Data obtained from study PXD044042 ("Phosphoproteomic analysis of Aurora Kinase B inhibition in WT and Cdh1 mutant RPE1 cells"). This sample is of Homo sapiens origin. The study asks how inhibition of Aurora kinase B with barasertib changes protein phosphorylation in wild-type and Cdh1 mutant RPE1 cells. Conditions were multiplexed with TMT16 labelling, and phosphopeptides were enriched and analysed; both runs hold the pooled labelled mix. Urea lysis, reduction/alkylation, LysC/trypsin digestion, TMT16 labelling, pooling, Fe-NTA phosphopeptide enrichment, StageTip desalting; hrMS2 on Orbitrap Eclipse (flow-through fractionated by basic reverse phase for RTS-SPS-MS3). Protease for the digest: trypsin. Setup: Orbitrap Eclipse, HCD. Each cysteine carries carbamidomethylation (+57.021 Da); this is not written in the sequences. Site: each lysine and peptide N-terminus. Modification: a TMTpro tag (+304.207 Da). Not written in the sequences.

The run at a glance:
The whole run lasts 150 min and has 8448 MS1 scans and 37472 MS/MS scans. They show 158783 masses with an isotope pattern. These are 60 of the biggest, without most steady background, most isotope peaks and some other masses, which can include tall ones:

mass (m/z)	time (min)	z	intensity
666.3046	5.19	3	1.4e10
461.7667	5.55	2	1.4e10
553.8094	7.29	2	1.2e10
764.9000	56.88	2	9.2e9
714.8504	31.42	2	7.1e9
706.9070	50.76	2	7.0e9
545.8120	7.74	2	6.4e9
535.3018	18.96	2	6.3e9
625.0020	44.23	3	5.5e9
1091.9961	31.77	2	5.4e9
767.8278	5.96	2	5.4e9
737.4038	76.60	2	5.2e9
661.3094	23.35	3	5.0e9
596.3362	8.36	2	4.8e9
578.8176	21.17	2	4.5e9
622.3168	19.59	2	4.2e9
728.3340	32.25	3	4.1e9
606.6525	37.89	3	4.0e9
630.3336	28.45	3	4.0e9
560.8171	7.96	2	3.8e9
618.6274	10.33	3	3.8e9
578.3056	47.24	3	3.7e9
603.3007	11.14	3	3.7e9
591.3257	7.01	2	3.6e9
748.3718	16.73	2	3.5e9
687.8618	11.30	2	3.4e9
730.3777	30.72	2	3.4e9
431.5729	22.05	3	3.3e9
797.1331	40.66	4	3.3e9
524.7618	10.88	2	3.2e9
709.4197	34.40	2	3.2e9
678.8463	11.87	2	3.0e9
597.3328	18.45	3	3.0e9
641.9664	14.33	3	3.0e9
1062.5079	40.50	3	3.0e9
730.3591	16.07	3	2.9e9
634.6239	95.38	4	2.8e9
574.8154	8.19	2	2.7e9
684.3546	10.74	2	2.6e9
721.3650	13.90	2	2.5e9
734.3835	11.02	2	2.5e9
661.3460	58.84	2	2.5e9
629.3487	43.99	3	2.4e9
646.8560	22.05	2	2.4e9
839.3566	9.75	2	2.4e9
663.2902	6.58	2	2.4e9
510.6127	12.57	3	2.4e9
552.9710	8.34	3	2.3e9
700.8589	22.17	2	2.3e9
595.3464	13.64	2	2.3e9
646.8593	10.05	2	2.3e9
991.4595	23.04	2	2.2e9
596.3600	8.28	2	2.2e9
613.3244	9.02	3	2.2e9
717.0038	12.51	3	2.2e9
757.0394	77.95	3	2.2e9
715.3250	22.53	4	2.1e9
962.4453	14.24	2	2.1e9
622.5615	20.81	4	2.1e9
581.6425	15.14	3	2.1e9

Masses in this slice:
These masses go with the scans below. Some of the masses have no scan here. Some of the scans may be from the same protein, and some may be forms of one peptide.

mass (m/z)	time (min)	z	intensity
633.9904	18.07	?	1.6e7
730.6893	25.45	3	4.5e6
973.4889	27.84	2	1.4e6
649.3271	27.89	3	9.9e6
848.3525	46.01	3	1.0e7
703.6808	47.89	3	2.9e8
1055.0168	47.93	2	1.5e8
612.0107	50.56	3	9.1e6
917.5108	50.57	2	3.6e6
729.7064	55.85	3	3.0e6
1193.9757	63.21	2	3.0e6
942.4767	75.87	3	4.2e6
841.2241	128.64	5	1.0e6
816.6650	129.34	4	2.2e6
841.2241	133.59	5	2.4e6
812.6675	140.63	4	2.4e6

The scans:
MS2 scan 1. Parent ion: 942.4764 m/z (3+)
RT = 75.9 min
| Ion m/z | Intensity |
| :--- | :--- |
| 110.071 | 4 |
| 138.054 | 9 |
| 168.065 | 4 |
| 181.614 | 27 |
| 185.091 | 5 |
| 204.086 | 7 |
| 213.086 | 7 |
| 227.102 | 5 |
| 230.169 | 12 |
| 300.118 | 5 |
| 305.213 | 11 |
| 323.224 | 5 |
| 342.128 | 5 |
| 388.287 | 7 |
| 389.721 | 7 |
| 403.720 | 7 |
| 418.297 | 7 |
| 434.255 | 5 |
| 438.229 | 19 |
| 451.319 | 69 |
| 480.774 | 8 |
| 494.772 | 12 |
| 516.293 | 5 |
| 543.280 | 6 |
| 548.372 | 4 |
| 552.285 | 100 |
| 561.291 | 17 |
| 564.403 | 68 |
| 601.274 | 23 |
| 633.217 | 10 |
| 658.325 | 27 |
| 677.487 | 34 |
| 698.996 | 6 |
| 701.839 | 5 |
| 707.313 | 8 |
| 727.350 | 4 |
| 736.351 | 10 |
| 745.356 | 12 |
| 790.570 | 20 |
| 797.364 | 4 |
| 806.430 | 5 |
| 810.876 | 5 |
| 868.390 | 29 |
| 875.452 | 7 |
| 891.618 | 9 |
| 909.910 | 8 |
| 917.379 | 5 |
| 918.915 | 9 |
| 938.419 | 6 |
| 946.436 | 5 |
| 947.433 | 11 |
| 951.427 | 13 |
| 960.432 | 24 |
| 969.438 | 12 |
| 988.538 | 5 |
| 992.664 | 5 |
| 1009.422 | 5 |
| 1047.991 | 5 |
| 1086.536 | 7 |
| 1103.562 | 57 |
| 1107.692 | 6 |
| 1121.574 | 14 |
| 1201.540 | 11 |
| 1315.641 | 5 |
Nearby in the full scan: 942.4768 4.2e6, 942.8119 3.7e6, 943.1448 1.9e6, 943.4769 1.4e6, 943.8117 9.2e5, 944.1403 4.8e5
Top candidate: ERSES[Phospho]LDPDSSMDTTLILK - very high
Assigned peaks: {"185.091": "int. DP-CO", "213.086": "int. DP", "300.118": "int. PDS", "305.213": "tag ion", "403.720": "b(4) 2+", "434.255": "b(1)", "438.229": "b(5)-H3PO4 2+", "451.319": "y(1)", "494.772": "b(6)-H3PO4 2+", "552.285": "b(7)-H3PO4 2+", "564.403": "y(2)", "601.274": "b(7) 2+", "633.217": "int. PDSSMD", "658.325": "b(9)-H3PO4 2+", "677.487": "y(3)", "701.839": "b(10)-H3PO4 2+", "707.313": "b(9) 2+", "745.356": "b(11)-H3PO4 2+", "790.570": "y(4)", "806.430": "b(4)", "810.876": "b(12)-H3PO4 2+", "868.390": "b(13)-H3PO4 2+", "875.452": "b(5)-H3PO4", "891.618": "y(5)", "917.379": "b(13) 2+", "918.915": "b(14)-H3PO4 2+", "969.438": "b(15)-H3PO4 2+", "988.538": "b(6)-H3PO4", "992.664": "y(6)", "1009.422": "b(15)-H2O 2+", "1103.562": "b(7)-H3PO4", "1107.692": "y(7)", "1201.540": "b(7)", "1315.641": "b(9)-H3PO4"}

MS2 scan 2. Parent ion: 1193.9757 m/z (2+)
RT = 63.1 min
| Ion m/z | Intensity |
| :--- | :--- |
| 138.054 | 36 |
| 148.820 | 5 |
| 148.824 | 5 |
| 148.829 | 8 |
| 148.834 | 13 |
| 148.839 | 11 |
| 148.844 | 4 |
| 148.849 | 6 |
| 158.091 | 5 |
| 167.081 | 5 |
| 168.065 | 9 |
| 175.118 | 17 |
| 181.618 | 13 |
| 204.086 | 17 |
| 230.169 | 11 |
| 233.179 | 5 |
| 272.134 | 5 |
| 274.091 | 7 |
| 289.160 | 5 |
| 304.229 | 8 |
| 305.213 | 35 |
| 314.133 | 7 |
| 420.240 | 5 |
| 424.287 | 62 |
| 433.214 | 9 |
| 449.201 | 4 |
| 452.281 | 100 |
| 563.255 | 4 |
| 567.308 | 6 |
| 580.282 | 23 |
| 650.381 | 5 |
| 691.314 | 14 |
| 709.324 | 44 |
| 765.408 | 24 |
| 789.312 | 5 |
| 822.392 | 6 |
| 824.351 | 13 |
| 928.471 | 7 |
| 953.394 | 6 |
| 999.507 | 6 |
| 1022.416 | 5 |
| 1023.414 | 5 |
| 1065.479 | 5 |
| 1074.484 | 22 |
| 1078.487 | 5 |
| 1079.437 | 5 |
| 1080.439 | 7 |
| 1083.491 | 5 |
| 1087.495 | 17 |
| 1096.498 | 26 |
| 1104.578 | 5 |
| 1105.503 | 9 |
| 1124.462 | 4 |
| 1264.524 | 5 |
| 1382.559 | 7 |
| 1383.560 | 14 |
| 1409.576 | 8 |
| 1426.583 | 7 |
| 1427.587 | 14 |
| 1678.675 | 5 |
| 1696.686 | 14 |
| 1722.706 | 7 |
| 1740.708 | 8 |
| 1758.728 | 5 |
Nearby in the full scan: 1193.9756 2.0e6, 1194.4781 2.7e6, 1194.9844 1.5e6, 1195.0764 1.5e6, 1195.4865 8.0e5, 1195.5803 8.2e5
Top candidate: FPTDYAS[Phospho]TS[Phospho]EDEFGSNR - low; else FPTDYAST[Phospho]S[Phospho]EDEFGSNR - low
Assigned peaks (best match): {"158.091": "y(1)-NH3", "175.118": "y(1)", "272.134": "y(2)-NH3", "289.160": "y(2)", "305.213": "tag ion", "314.133": "int. PTD", "424.287": "a(1)", "433.214": "y(4)", "452.281": "b(1)", "563.255": "y(5)-NH3", "580.282": "y(5)", "650.381": "b(3)", "691.314": "y(6)-H2O", "709.324": "y(6)", "765.408": "b(4)", "824.351": "y(7)", "928.471": "b(5)", "953.394": "y(8)", "999.507": "b(6)", "1022.416": "y(9)-H3PO4", "1023.414": "y(9)-H3PO4 iso1"}

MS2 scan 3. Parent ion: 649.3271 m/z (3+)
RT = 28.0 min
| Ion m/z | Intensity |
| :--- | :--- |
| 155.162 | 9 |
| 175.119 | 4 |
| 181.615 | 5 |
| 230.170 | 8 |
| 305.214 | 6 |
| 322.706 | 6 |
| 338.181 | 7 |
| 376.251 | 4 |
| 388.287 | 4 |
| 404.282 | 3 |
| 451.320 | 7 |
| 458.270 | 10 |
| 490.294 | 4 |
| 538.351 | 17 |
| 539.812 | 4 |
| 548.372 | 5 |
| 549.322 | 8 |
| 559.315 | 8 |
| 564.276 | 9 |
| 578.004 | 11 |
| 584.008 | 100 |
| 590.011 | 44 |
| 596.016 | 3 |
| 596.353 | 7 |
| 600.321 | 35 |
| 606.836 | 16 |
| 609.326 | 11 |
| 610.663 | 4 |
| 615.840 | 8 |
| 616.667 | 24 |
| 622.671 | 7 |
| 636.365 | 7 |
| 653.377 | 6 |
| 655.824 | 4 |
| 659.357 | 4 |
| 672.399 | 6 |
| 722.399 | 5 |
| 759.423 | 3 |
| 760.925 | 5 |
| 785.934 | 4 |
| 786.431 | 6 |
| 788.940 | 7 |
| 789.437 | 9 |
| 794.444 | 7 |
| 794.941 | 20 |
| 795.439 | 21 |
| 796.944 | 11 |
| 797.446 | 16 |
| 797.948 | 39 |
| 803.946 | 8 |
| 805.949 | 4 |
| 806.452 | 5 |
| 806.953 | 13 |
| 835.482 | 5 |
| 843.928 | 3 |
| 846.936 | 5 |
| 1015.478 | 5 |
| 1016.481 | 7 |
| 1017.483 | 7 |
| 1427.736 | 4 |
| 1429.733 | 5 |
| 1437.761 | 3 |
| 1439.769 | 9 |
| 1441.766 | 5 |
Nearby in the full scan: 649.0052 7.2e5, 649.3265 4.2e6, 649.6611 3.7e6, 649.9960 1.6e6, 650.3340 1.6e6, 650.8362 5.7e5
Top candidate: ANS[Phospho]ISRLS[Phospho]DSK - very high
Assigned peaks: {"305.214": "tag ion", "376.251": "b(1)", "451.320": "y(1)", "458.270": "b(6)-H3PO4 2+", "490.294": "b(2)", "538.351": "y(2)", "539.812": "y(7)-H3PO4 2+", "559.315": "b(3)-H3PO4", "596.353": "y(8)-H3PO4 2+", "616.667": "p-H3PO4 3+", "653.377": "y(3)", "655.824": "b(9)-H3PO4 2+", "672.399": "b(4)-H3PO4", "722.399": "y(4)-H3PO4", "835.482": "y(5)-H3PO4"}

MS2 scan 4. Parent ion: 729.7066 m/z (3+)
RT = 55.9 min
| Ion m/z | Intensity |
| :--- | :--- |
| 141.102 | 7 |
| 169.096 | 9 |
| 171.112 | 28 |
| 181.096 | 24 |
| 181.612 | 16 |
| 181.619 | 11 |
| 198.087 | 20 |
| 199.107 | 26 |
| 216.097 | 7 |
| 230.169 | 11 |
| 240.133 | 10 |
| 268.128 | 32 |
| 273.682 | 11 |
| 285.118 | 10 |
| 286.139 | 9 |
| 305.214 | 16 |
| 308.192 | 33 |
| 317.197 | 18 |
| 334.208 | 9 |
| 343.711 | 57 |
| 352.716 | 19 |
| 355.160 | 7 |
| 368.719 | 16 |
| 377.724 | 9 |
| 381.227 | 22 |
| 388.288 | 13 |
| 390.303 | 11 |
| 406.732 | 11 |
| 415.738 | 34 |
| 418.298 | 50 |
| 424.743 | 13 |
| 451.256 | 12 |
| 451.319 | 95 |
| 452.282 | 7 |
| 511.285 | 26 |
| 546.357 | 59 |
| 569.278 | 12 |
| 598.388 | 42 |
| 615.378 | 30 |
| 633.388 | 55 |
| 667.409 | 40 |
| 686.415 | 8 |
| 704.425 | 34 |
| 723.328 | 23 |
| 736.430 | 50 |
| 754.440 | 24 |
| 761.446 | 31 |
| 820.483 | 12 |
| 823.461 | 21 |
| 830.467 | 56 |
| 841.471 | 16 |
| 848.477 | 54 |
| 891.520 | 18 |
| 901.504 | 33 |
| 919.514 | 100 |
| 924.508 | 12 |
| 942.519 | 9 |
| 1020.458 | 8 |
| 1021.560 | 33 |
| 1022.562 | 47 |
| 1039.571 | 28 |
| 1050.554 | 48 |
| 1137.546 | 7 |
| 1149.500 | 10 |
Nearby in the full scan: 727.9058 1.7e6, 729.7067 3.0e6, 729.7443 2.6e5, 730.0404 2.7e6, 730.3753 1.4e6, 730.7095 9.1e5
Top candidate: LQSAGSAMPTSSS[Phospho]FK - high
Assigned peaks: {"171.112": "int. PT-CO", "181.096": "int. PT-H2O", "198.087": "int. QS-H2O", "199.107": "int. PT", "216.097": "int. QS", "268.128": "int. PTS-H2O", "286.139": "int. PTS", "305.214": "tag ion", "334.208": "y(3)-H3PO4 2+", "377.724": "y(4)-H3PO4 2+", "390.303": "a(1)", "418.298": "b(1)", "451.319": "y(1)", "546.357": "b(2)", "569.278": "y(7) 2+", "598.388": "y(2)", "615.378": "b(3)-H2O", "633.388": "b(3)", "667.409": "y(3)-H3PO4", "686.415": "b(4)-H2O", "704.425": "b(4)", "754.440": "y(4)-H3PO4", "761.446": "b(5)", "820.483": "a(6)", "830.467": "b(6)-H2O", "841.471": "y(5)-H3PO4", "848.477": "b(6)", "891.520": "a(7)", "901.504": "b(7)-H2O", "919.514": "b(7)", "942.519": "y(6)-H3PO4", "1022.562": "a(8)", "1039.571": "y(7)-H3PO4", "1050.554": "b(8)", "1137.546": "y(7)"}

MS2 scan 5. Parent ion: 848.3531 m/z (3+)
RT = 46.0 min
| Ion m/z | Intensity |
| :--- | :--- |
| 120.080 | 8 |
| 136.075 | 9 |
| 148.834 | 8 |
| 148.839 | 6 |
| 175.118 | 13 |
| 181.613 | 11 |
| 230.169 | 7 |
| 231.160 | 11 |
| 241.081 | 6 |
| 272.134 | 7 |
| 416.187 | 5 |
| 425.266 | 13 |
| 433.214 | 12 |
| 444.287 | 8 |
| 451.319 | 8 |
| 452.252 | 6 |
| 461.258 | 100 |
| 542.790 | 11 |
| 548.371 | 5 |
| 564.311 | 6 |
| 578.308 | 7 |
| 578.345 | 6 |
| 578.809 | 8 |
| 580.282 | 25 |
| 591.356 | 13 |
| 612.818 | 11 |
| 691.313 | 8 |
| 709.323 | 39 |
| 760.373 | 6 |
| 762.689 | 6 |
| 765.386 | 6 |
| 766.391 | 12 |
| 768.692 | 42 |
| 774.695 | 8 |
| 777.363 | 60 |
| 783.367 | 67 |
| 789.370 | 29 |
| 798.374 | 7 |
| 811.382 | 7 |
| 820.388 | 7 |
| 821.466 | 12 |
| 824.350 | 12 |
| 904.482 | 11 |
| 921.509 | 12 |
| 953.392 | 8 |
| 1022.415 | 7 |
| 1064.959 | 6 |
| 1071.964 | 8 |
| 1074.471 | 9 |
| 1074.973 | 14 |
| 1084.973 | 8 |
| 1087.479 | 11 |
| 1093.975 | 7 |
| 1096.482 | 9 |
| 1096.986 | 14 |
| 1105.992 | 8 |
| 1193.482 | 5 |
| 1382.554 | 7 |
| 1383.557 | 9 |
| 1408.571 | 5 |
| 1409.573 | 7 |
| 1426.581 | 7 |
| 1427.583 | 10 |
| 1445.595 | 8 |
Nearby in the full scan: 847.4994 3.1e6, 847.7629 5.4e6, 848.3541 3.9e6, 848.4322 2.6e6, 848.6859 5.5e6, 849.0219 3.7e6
Top candidate: RFPTDYAS[Phospho]TS[Phospho]EDEFGSNR - moderate; else RFPTDYAS[Phospho]T[Phospho]SEDEFGSNR - very low; else RFPTDYAST[Phospho]S[Phospho]EDEFGSNR - very low
Assigned peaks (best match): {"120.080": "F immonium", "136.075": "Y immonium", "175.118": "y(1)", "231.160": "b(1) 2+", "272.134": "y(2)-NH3", "416.187": "y(4)-NH3", "433.214": "y(4)", "452.252": "b(5)-H2O 2+", "461.258": "b(5) 2+", "542.790": "b(6) 2+", "578.308": "b(7) 2+", "578.809": "b(7) 2+ iso1", "580.282": "y(5)", "591.356": "b(2)-NH3", "612.818": "b(8)-H3PO4 2+", "691.313": "y(6)-H2O", "709.323": "y(6)", "824.350": "y(7)", "904.482": "b(5)-NH3", "921.509": "b(5)", "953.392": "y(8)", "1022.415": "y(9)-H3PO4"}

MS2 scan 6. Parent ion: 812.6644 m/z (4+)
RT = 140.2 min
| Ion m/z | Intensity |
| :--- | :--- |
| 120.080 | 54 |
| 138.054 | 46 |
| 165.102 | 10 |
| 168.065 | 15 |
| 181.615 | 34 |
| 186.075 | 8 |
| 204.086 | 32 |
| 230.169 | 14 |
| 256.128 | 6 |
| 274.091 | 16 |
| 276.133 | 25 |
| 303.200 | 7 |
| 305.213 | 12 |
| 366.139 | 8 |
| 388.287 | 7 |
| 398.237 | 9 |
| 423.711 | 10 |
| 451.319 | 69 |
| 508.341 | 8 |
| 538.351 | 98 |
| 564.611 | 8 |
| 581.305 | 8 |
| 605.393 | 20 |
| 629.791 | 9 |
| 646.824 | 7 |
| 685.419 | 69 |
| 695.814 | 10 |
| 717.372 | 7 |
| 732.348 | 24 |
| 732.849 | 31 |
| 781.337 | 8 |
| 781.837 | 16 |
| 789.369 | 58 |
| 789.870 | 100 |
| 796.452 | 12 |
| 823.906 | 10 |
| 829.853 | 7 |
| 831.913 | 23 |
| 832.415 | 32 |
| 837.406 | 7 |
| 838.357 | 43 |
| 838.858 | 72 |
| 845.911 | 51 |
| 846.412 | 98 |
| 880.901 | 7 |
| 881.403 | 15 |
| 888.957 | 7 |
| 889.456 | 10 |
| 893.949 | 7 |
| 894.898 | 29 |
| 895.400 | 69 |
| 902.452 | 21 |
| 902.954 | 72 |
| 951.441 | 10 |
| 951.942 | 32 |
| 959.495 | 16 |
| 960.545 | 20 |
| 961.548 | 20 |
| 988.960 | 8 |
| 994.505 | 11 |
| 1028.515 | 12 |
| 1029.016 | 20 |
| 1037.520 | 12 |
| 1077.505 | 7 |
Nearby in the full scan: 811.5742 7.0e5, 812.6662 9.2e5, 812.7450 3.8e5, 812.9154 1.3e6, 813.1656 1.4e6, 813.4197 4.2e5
Top candidate: T[Phospho]WSRDEVMGDNLLLSSVFQFSK - low; else TWS[Phospho]RDEVMGDNLLLSSVFQFSK - low
Assigned peaks (best match): {"120.080": "F immonium", "305.213": "tag ion", "398.237": "y(4)-H2O 2+", "451.319": "y(1)", "538.351": "y(2)", "629.791": "b(7) 2+", "685.419": "y(3)", "732.348": "b(10)-H3PO4 2+", "732.849": "b(10)-H3PO4 2+ iso1", "781.337": "b(10) 2+", "789.369": "b(11)-H3PO4 2+", "789.870": "b(11)-H3PO4 2+ iso1", "796.452": "y(4)-NH3", "838.357": "b(11) 2+", "838.858": "b(11) 2+ iso1", "845.911": "b(12)-H3PO4 2+", "846.412": "b(12)-H3PO4 2+ iso1", "894.898": "b(12) 2+", "902.452": "b(13)-H3PO4 2+", "951.441": "b(13) 2+", "960.545": "y(5)", "961.548": "y(5) iso1"}

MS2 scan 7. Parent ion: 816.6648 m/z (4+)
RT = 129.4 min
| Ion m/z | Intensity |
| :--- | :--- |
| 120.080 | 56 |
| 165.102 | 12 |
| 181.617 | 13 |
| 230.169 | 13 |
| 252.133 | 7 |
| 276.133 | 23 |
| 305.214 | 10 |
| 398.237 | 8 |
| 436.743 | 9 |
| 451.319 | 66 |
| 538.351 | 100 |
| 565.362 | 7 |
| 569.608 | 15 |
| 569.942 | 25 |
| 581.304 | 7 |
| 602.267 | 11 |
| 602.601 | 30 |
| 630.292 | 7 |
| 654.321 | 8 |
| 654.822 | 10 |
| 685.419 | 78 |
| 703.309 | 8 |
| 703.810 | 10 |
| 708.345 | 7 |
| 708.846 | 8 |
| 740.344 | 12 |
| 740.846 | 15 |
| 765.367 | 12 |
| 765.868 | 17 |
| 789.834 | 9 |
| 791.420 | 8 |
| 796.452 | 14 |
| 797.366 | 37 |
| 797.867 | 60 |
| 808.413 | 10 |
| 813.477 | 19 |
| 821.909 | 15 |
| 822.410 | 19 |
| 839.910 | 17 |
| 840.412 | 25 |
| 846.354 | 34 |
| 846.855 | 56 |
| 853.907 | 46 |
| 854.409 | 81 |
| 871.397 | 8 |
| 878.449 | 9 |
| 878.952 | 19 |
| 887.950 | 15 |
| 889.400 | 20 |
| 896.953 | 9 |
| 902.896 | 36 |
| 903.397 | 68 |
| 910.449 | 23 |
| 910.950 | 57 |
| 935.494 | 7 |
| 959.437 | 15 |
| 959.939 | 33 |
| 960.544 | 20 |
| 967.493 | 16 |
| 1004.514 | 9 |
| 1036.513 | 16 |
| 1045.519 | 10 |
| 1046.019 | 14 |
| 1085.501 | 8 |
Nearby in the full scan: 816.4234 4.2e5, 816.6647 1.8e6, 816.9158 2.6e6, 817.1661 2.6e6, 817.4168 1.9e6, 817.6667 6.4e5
Top candidate: T[Phospho]WSRDEVM[Oxidation]GDNLLLSSVFQFSK - low; else TWS[Phospho]RDEVM[Oxidation]GDNLLLSSVFQFSK - very low
Assigned peaks (best match): {"120.080": "F immonium", "305.214": "tag ion", "398.237": "y(4)-H2O 2+", "451.319": "y(1)", "538.351": "y(2)", "654.321": "b(8)-H3PO4 2+", "654.822": "b(8)-H3PO4 2+ iso1", "685.419": "y(3)", "703.309": "b(8) 2+", "703.810": "b(8) 2+ iso1", "740.344": "b(10)-H3PO4 2+", "740.846": "b(10)-H3PO4 2+ iso1", "796.452": "y(4)-NH3", "797.366": "b(11)-H3PO4 2+", "797.867": "b(11)-H3PO4 2+ iso1", "813.477": "y(4)", "846.354": "b(11) 2+", "846.855": "b(11) 2+ iso1", "853.907": "b(12)-H3PO4 2+", "854.409": "b(12)-H3PO4 2+ iso1", "902.896": "b(12) 2+", "903.397": "b(12) 2+ iso1", "910.449": "b(13)-H3PO4 2+", "959.437": "b(13) 2+", "959.939": "b(13) 2+ iso1", "960.544": "y(5)"}

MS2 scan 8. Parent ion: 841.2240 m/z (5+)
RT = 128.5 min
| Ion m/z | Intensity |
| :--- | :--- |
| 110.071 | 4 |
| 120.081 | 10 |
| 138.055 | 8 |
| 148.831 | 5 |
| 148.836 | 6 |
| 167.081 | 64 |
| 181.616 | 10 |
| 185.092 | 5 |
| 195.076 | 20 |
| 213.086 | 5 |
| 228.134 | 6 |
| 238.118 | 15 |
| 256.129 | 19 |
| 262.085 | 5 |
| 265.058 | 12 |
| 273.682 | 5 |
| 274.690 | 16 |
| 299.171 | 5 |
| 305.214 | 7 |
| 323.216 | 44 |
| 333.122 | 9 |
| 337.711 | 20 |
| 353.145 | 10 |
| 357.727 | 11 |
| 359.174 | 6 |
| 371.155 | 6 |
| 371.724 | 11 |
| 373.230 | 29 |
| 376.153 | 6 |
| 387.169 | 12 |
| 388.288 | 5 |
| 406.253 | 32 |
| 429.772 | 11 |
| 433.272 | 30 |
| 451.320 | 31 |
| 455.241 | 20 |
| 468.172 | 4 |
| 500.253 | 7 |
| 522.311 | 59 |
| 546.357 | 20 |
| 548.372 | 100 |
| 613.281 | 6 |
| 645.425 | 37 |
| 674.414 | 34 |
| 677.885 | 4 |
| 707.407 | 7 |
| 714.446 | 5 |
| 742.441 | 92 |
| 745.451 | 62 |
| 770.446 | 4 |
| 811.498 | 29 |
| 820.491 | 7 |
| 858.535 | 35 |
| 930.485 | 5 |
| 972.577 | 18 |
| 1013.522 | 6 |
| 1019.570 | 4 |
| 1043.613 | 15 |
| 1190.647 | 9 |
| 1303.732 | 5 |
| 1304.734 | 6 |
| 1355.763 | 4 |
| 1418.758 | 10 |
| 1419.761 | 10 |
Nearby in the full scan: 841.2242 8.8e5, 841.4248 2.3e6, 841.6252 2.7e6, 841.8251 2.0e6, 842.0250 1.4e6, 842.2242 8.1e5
Top candidate: QLQAINAM[Oxidation]IDPDGTLEALNNMGFPSAM[Oxidation]LPS[Phospho]PPK - low; else QLQAINAM[Oxidation]IDPDGTLEALNNM[Oxidation]GFPSAMLPS[Phospho]PPK - very low
Assigned peaks (best match): {"120.081": "F immonium", "167.081": "int. PS-H2O", "185.092": "int. PS", "213.086": "int. DP", "228.134": "int. IN", "238.118": "int. PSA-H2O", "256.129": "int. PSA", "265.058": "int. PS[Phospho]", "274.690": "y(2) 2+", "299.171": "int. AIN", "305.214": "tag ion", "323.216": "y(3) 2+", "333.122": "int. NAM[Oxidation]", "357.727": "y(4)-H3PO4 2+", "371.155": "int. PDGT", "376.153": "int. M[Oxidation]ID", "406.253": "y(5)-H3PO4 2+", "433.272": "b(1)", "451.320": "y(1)", "455.241": "y(5) 2+", "546.357": "b(2)", "548.372": "y(2)", "613.281": "int. PDGTLE", "645.425": "y(3)", "674.414": "b(3)", "714.446": "y(4)-H3PO4", "745.451": "b(4)", "811.498": "y(5)-H3PO4", "858.535": "b(5)", "972.577": "b(6)", "1043.613": "b(7)", "1190.647": "b(8)", "1303.732": "b(9)", "1304.734": "b(9) iso1", "1418.758": "b(10)", "1419.761": "b(10) iso1"}

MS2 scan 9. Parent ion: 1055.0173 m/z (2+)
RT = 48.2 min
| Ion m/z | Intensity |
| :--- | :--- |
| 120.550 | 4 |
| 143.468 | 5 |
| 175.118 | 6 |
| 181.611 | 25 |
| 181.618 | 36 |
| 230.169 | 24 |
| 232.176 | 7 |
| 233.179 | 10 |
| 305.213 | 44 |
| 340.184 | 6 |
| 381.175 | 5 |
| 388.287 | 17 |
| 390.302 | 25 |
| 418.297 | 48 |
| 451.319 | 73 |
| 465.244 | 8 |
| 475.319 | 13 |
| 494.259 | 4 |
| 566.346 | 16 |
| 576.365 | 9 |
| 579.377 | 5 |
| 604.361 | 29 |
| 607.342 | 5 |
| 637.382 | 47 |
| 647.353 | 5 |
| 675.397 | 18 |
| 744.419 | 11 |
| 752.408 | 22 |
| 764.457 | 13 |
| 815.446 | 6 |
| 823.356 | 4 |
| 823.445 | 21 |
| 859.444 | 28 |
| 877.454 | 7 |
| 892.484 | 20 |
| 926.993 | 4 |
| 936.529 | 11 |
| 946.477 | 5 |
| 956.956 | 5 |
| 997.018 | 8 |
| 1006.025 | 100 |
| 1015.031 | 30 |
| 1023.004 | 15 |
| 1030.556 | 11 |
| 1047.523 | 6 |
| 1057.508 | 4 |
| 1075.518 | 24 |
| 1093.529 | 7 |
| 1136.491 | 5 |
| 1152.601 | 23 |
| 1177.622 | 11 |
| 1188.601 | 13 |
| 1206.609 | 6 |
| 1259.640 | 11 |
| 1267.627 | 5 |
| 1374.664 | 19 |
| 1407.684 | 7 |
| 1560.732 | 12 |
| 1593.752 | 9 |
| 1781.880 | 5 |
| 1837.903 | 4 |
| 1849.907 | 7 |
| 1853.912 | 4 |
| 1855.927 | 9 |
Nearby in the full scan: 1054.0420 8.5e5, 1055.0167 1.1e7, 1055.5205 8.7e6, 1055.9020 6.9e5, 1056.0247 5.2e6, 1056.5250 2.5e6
Top candidate: LGEAS[Phospho]DSELADADK - very high
Assigned peaks: {"305.213": "tag ion", "390.302": "a(1)", "418.297": "b(1)", "451.319": "y(1)", "475.319": "b(2)", "566.346": "y(2)", "576.365": "a(3)", "604.361": "b(3)", "637.382": "y(3)", "675.397": "b(4)", "744.419": "b(5)-H3PO4", "752.408": "y(4)", "823.445": "y(5)", "859.444": "b(6)-H3PO4", "936.529": "y(6)", "946.477": "b(7)-H3PO4", "1006.025": "p-H3PO4 2+", "1075.518": "b(8)-H3PO4", "1152.601": "y(8)", "1188.601": "b(9)-H3PO4", "1259.640": "b(10)-H3PO4", "1267.627": "y(9)", "1374.664": "b(11)-H3PO4", "1407.684": "y(11)-H3PO4", "1560.732": "b(13)-H3PO4", "1593.752": "y(13)-H3PO4"}

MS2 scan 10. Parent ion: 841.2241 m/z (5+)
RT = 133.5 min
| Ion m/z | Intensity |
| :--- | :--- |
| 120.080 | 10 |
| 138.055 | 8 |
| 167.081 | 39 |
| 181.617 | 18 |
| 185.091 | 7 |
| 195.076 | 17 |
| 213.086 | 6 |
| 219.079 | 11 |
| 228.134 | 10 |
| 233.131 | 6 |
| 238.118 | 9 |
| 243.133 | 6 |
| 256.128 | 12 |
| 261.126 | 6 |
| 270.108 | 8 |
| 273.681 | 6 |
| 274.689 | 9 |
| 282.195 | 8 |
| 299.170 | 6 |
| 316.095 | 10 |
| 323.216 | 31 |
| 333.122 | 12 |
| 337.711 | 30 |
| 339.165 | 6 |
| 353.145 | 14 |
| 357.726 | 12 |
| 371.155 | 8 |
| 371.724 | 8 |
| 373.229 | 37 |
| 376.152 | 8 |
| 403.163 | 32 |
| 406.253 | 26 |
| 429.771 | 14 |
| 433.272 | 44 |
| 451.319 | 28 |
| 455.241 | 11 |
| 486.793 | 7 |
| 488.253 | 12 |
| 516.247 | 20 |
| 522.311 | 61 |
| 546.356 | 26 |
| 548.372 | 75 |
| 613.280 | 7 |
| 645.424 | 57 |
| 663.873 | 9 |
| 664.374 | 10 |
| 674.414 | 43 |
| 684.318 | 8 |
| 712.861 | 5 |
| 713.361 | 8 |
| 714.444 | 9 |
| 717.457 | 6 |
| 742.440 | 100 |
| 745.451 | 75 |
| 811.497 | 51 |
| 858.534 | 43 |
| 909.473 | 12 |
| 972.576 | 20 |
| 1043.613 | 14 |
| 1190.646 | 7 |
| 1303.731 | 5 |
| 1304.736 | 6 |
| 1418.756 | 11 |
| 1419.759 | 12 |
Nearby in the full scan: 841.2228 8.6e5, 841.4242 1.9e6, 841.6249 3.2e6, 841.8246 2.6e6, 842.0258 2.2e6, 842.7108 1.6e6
Top candidate: QLQAINAM[Oxidation]IDPDGTLEALNNMGFPSAM[Oxidation]LPS[Phospho]PPK - high
Assigned peaks: {"120.080": "F immonium", "167.081": "int. PS-H2O", "185.091": "int. PS", "213.086": "int. DP", "219.079": "int. AM[Oxidation]", "228.134": "int. IN", "233.131": "int. M[Oxidation]I-CO", "238.118": "int. PSA-H2O", "243.133": "int. LE", "256.128": "int. PSA", "261.126": "int. M[Oxidation]I", "270.108": "int. PDG", "274.689": "y(2) 2+", "299.170": "int. AIN", "323.216": "y(3) 2+", "333.122": "int. NAM[Oxidation]", "357.726": "y(4)-H3PO4 2+", "371.155": "int. PDGT", "376.152": "int. M[Oxidation]ID", "403.163": "int. PSAM[Oxidation]", "406.253": "y(5)-H3PO4 2+", "433.272": "b(1)", "451.319": "y(1)", "455.241": "y(5) 2+", "516.247": "int. PSAM[Oxidation]L", "546.356": "b(2)", "548.372": "y(2)", "613.280": "int. PDGTLE", "645.424": "y(3)", "663.873": "y(10)-H3PO4 2+", "664.374": "y(10)-H3PO4 2+ iso1", "674.414": "b(3)", "712.861": "y(10) 2+", "713.361": "y(10) 2+ iso1", "714.444": "y(4)-H3PO4", "717.457": "a(4)", "745.451": "b(4)", "811.497": "y(5)-H3PO4", "858.534": "b(5)", "909.473": "y(5)", "972.576": "b(6)", "1043.613": "b(7)", "1190.646": "b(8)", "1303.731": "b(9)", "1304.736": "b(9) iso1", "1418.756": "b(10)", "1419.759": "b(10) iso1"}

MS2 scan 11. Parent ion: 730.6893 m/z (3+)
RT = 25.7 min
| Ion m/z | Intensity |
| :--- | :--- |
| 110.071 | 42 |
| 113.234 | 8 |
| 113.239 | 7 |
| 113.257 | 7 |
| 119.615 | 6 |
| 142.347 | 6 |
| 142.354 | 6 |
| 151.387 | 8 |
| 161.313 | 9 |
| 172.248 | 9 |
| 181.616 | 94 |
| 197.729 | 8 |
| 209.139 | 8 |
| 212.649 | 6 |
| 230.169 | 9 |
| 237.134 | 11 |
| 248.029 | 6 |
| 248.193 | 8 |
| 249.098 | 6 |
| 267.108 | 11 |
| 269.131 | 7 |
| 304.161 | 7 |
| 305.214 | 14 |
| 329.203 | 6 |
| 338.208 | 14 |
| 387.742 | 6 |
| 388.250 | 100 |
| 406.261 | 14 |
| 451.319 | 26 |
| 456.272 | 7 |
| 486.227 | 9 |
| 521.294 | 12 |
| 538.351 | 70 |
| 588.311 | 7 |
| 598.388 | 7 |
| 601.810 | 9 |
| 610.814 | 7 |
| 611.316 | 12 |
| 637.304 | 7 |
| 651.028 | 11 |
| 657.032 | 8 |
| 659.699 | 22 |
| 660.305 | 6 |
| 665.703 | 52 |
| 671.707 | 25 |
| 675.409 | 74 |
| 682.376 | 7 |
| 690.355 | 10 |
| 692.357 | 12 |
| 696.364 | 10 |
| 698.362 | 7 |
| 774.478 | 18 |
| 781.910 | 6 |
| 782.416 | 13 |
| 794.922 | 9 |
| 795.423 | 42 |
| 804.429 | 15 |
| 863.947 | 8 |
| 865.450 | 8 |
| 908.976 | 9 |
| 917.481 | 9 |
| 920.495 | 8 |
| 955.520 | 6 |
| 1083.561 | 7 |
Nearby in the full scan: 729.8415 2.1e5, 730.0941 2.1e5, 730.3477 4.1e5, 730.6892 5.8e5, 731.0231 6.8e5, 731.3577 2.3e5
Top candidate: T[Phospho]PLTS[Phospho]ADEHVHSK - low; else T[Phospho]PLT[Phospho]SADEHVHSK - low
Assigned peaks (best match): {"110.071": "H immonium", "305.214": "tag ion", "329.203": "y(3)-H2O 2+", "338.208": "y(3) 2+", "387.742": "y(4) 2+", "451.319": "y(1)", "456.272": "y(5) 2+", "486.227": "b(1)", "538.351": "y(2)", "598.388": "b(3)-H3PO4", "675.409": "y(3)", "696.364": "b(3)", "774.478": "y(4)"}

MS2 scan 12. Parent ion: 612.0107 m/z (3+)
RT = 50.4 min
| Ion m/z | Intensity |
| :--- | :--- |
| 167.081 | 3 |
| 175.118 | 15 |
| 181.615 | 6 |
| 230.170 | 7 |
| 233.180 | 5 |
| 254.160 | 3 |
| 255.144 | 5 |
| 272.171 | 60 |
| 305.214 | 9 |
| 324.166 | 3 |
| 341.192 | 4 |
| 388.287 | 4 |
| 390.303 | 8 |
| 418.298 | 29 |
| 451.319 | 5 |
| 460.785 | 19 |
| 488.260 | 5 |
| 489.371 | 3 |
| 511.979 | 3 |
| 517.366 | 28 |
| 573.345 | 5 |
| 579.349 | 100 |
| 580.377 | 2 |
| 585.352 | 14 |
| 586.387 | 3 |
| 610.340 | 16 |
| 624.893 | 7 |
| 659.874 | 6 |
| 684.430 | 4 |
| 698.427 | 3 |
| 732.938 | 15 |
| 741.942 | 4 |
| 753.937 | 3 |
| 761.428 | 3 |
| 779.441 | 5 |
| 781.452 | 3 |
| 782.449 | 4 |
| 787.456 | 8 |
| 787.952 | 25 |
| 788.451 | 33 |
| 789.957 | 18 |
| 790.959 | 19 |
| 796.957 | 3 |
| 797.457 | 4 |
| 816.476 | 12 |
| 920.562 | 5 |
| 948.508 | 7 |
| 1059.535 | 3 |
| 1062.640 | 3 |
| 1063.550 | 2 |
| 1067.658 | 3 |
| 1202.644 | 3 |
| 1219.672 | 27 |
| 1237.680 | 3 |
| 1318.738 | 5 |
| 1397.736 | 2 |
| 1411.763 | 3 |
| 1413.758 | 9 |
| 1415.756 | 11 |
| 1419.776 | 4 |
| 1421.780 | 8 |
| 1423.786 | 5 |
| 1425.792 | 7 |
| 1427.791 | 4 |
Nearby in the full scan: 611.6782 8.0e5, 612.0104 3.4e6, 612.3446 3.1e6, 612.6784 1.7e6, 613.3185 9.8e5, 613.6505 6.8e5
Top candidate: LVPSDKFS[Phospho]PR - very high
Assigned peaks: {"175.118": "y(1)", "254.160": "y(2)-H2O", "255.144": "y(2)-NH3", "272.171": "y(2)", "305.214": "tag ion", "341.192": "y(3)-H3PO4", "390.303": "a(1)", "418.298": "b(1)", "460.785": "y(5)-H3PO4 2+", "488.260": "y(4)-H3PO4", "489.371": "a(2)", "517.366": "b(2)", "579.349": "p-H3PO4 3+", "580.377": "int. KF", "610.340": "y(8)-H3PO4 2+", "624.893": "b(6) 2+", "659.874": "y(9)-H3PO4 2+", "698.427": "b(7) 2+", "732.938": "b(8)-H3PO4 2+", "816.476": "b(5)", "920.562": "y(5)-H3PO4", "1219.672": "y(8)-H3PO4", "1318.738": "y(9)-H3PO4"}

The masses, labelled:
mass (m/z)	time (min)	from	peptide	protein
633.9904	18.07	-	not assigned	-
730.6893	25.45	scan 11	T[Phospho]PLTS[Phospho]ADEHVHSK (site uncertain)	CEP170
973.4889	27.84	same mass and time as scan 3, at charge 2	ANS[Phospho]ISRLS[Phospho]DSK	CEP170
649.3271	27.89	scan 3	ANS[Phospho]ISRLS[Phospho]DSK	CEP170
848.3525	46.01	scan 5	RFPTDYAS[Phospho]TS[Phospho]EDEFGSNR (site uncertain)	CEP170
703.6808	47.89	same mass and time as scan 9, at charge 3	LGEAS[Phospho]DSELADADK	CEP170
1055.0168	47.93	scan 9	LGEAS[Phospho]DSELADADK	CEP170
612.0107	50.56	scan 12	LVPSDKFS[Phospho]PR	CEP170
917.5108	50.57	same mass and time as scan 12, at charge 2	LVPSDKFS[Phospho]PR	CEP170
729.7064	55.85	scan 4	LQSAGSAMPTSSS[Phospho]FK	CEP170
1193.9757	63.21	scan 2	FPTDYAS[Phospho]TS[Phospho]EDEFGSNR (site uncertain)	CEP170
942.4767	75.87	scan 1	ERSES[Phospho]LDPDSSMDTTLILK	CEP170
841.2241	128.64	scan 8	QLQAINAM[Oxidation]IDPDGTLEALNNMGFPSAM[Oxidation]LPS[Phospho]PPK (site uncertain)	CEP170 (or a close relative)
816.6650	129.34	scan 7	T[Phospho]WSRDEVM[Oxidation]GDNLLLSSVFQFSK (site uncertain)	CEP170 (or a close relative)
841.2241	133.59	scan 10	QLQAINAM[Oxidation]IDPDGTLEALNNMGFPSAM[Oxidation]LPS[Phospho]PPK	CEP170 (or a close relative)
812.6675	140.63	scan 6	T[Phospho]WSRDEVMGDNLLLSSVFQFSK (site uncertain)	CEP170 (or a close relative)

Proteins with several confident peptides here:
- Scans 1, 2, 3, 4, 5, 6, 7, 8, 9, 10, 11 and 12: 10 peptides of Centrosomal protein of 170 kDa (CEP170, Q5SW79). These scans cover residues 877-895, 1055-1067, 1108-1121, 1191-1200, 1203-1213, 1232-1249, 1268-1282, 1405-1426 and 1486-1518 of its 1584 residues. 2 of the peptides could also come from a close relative.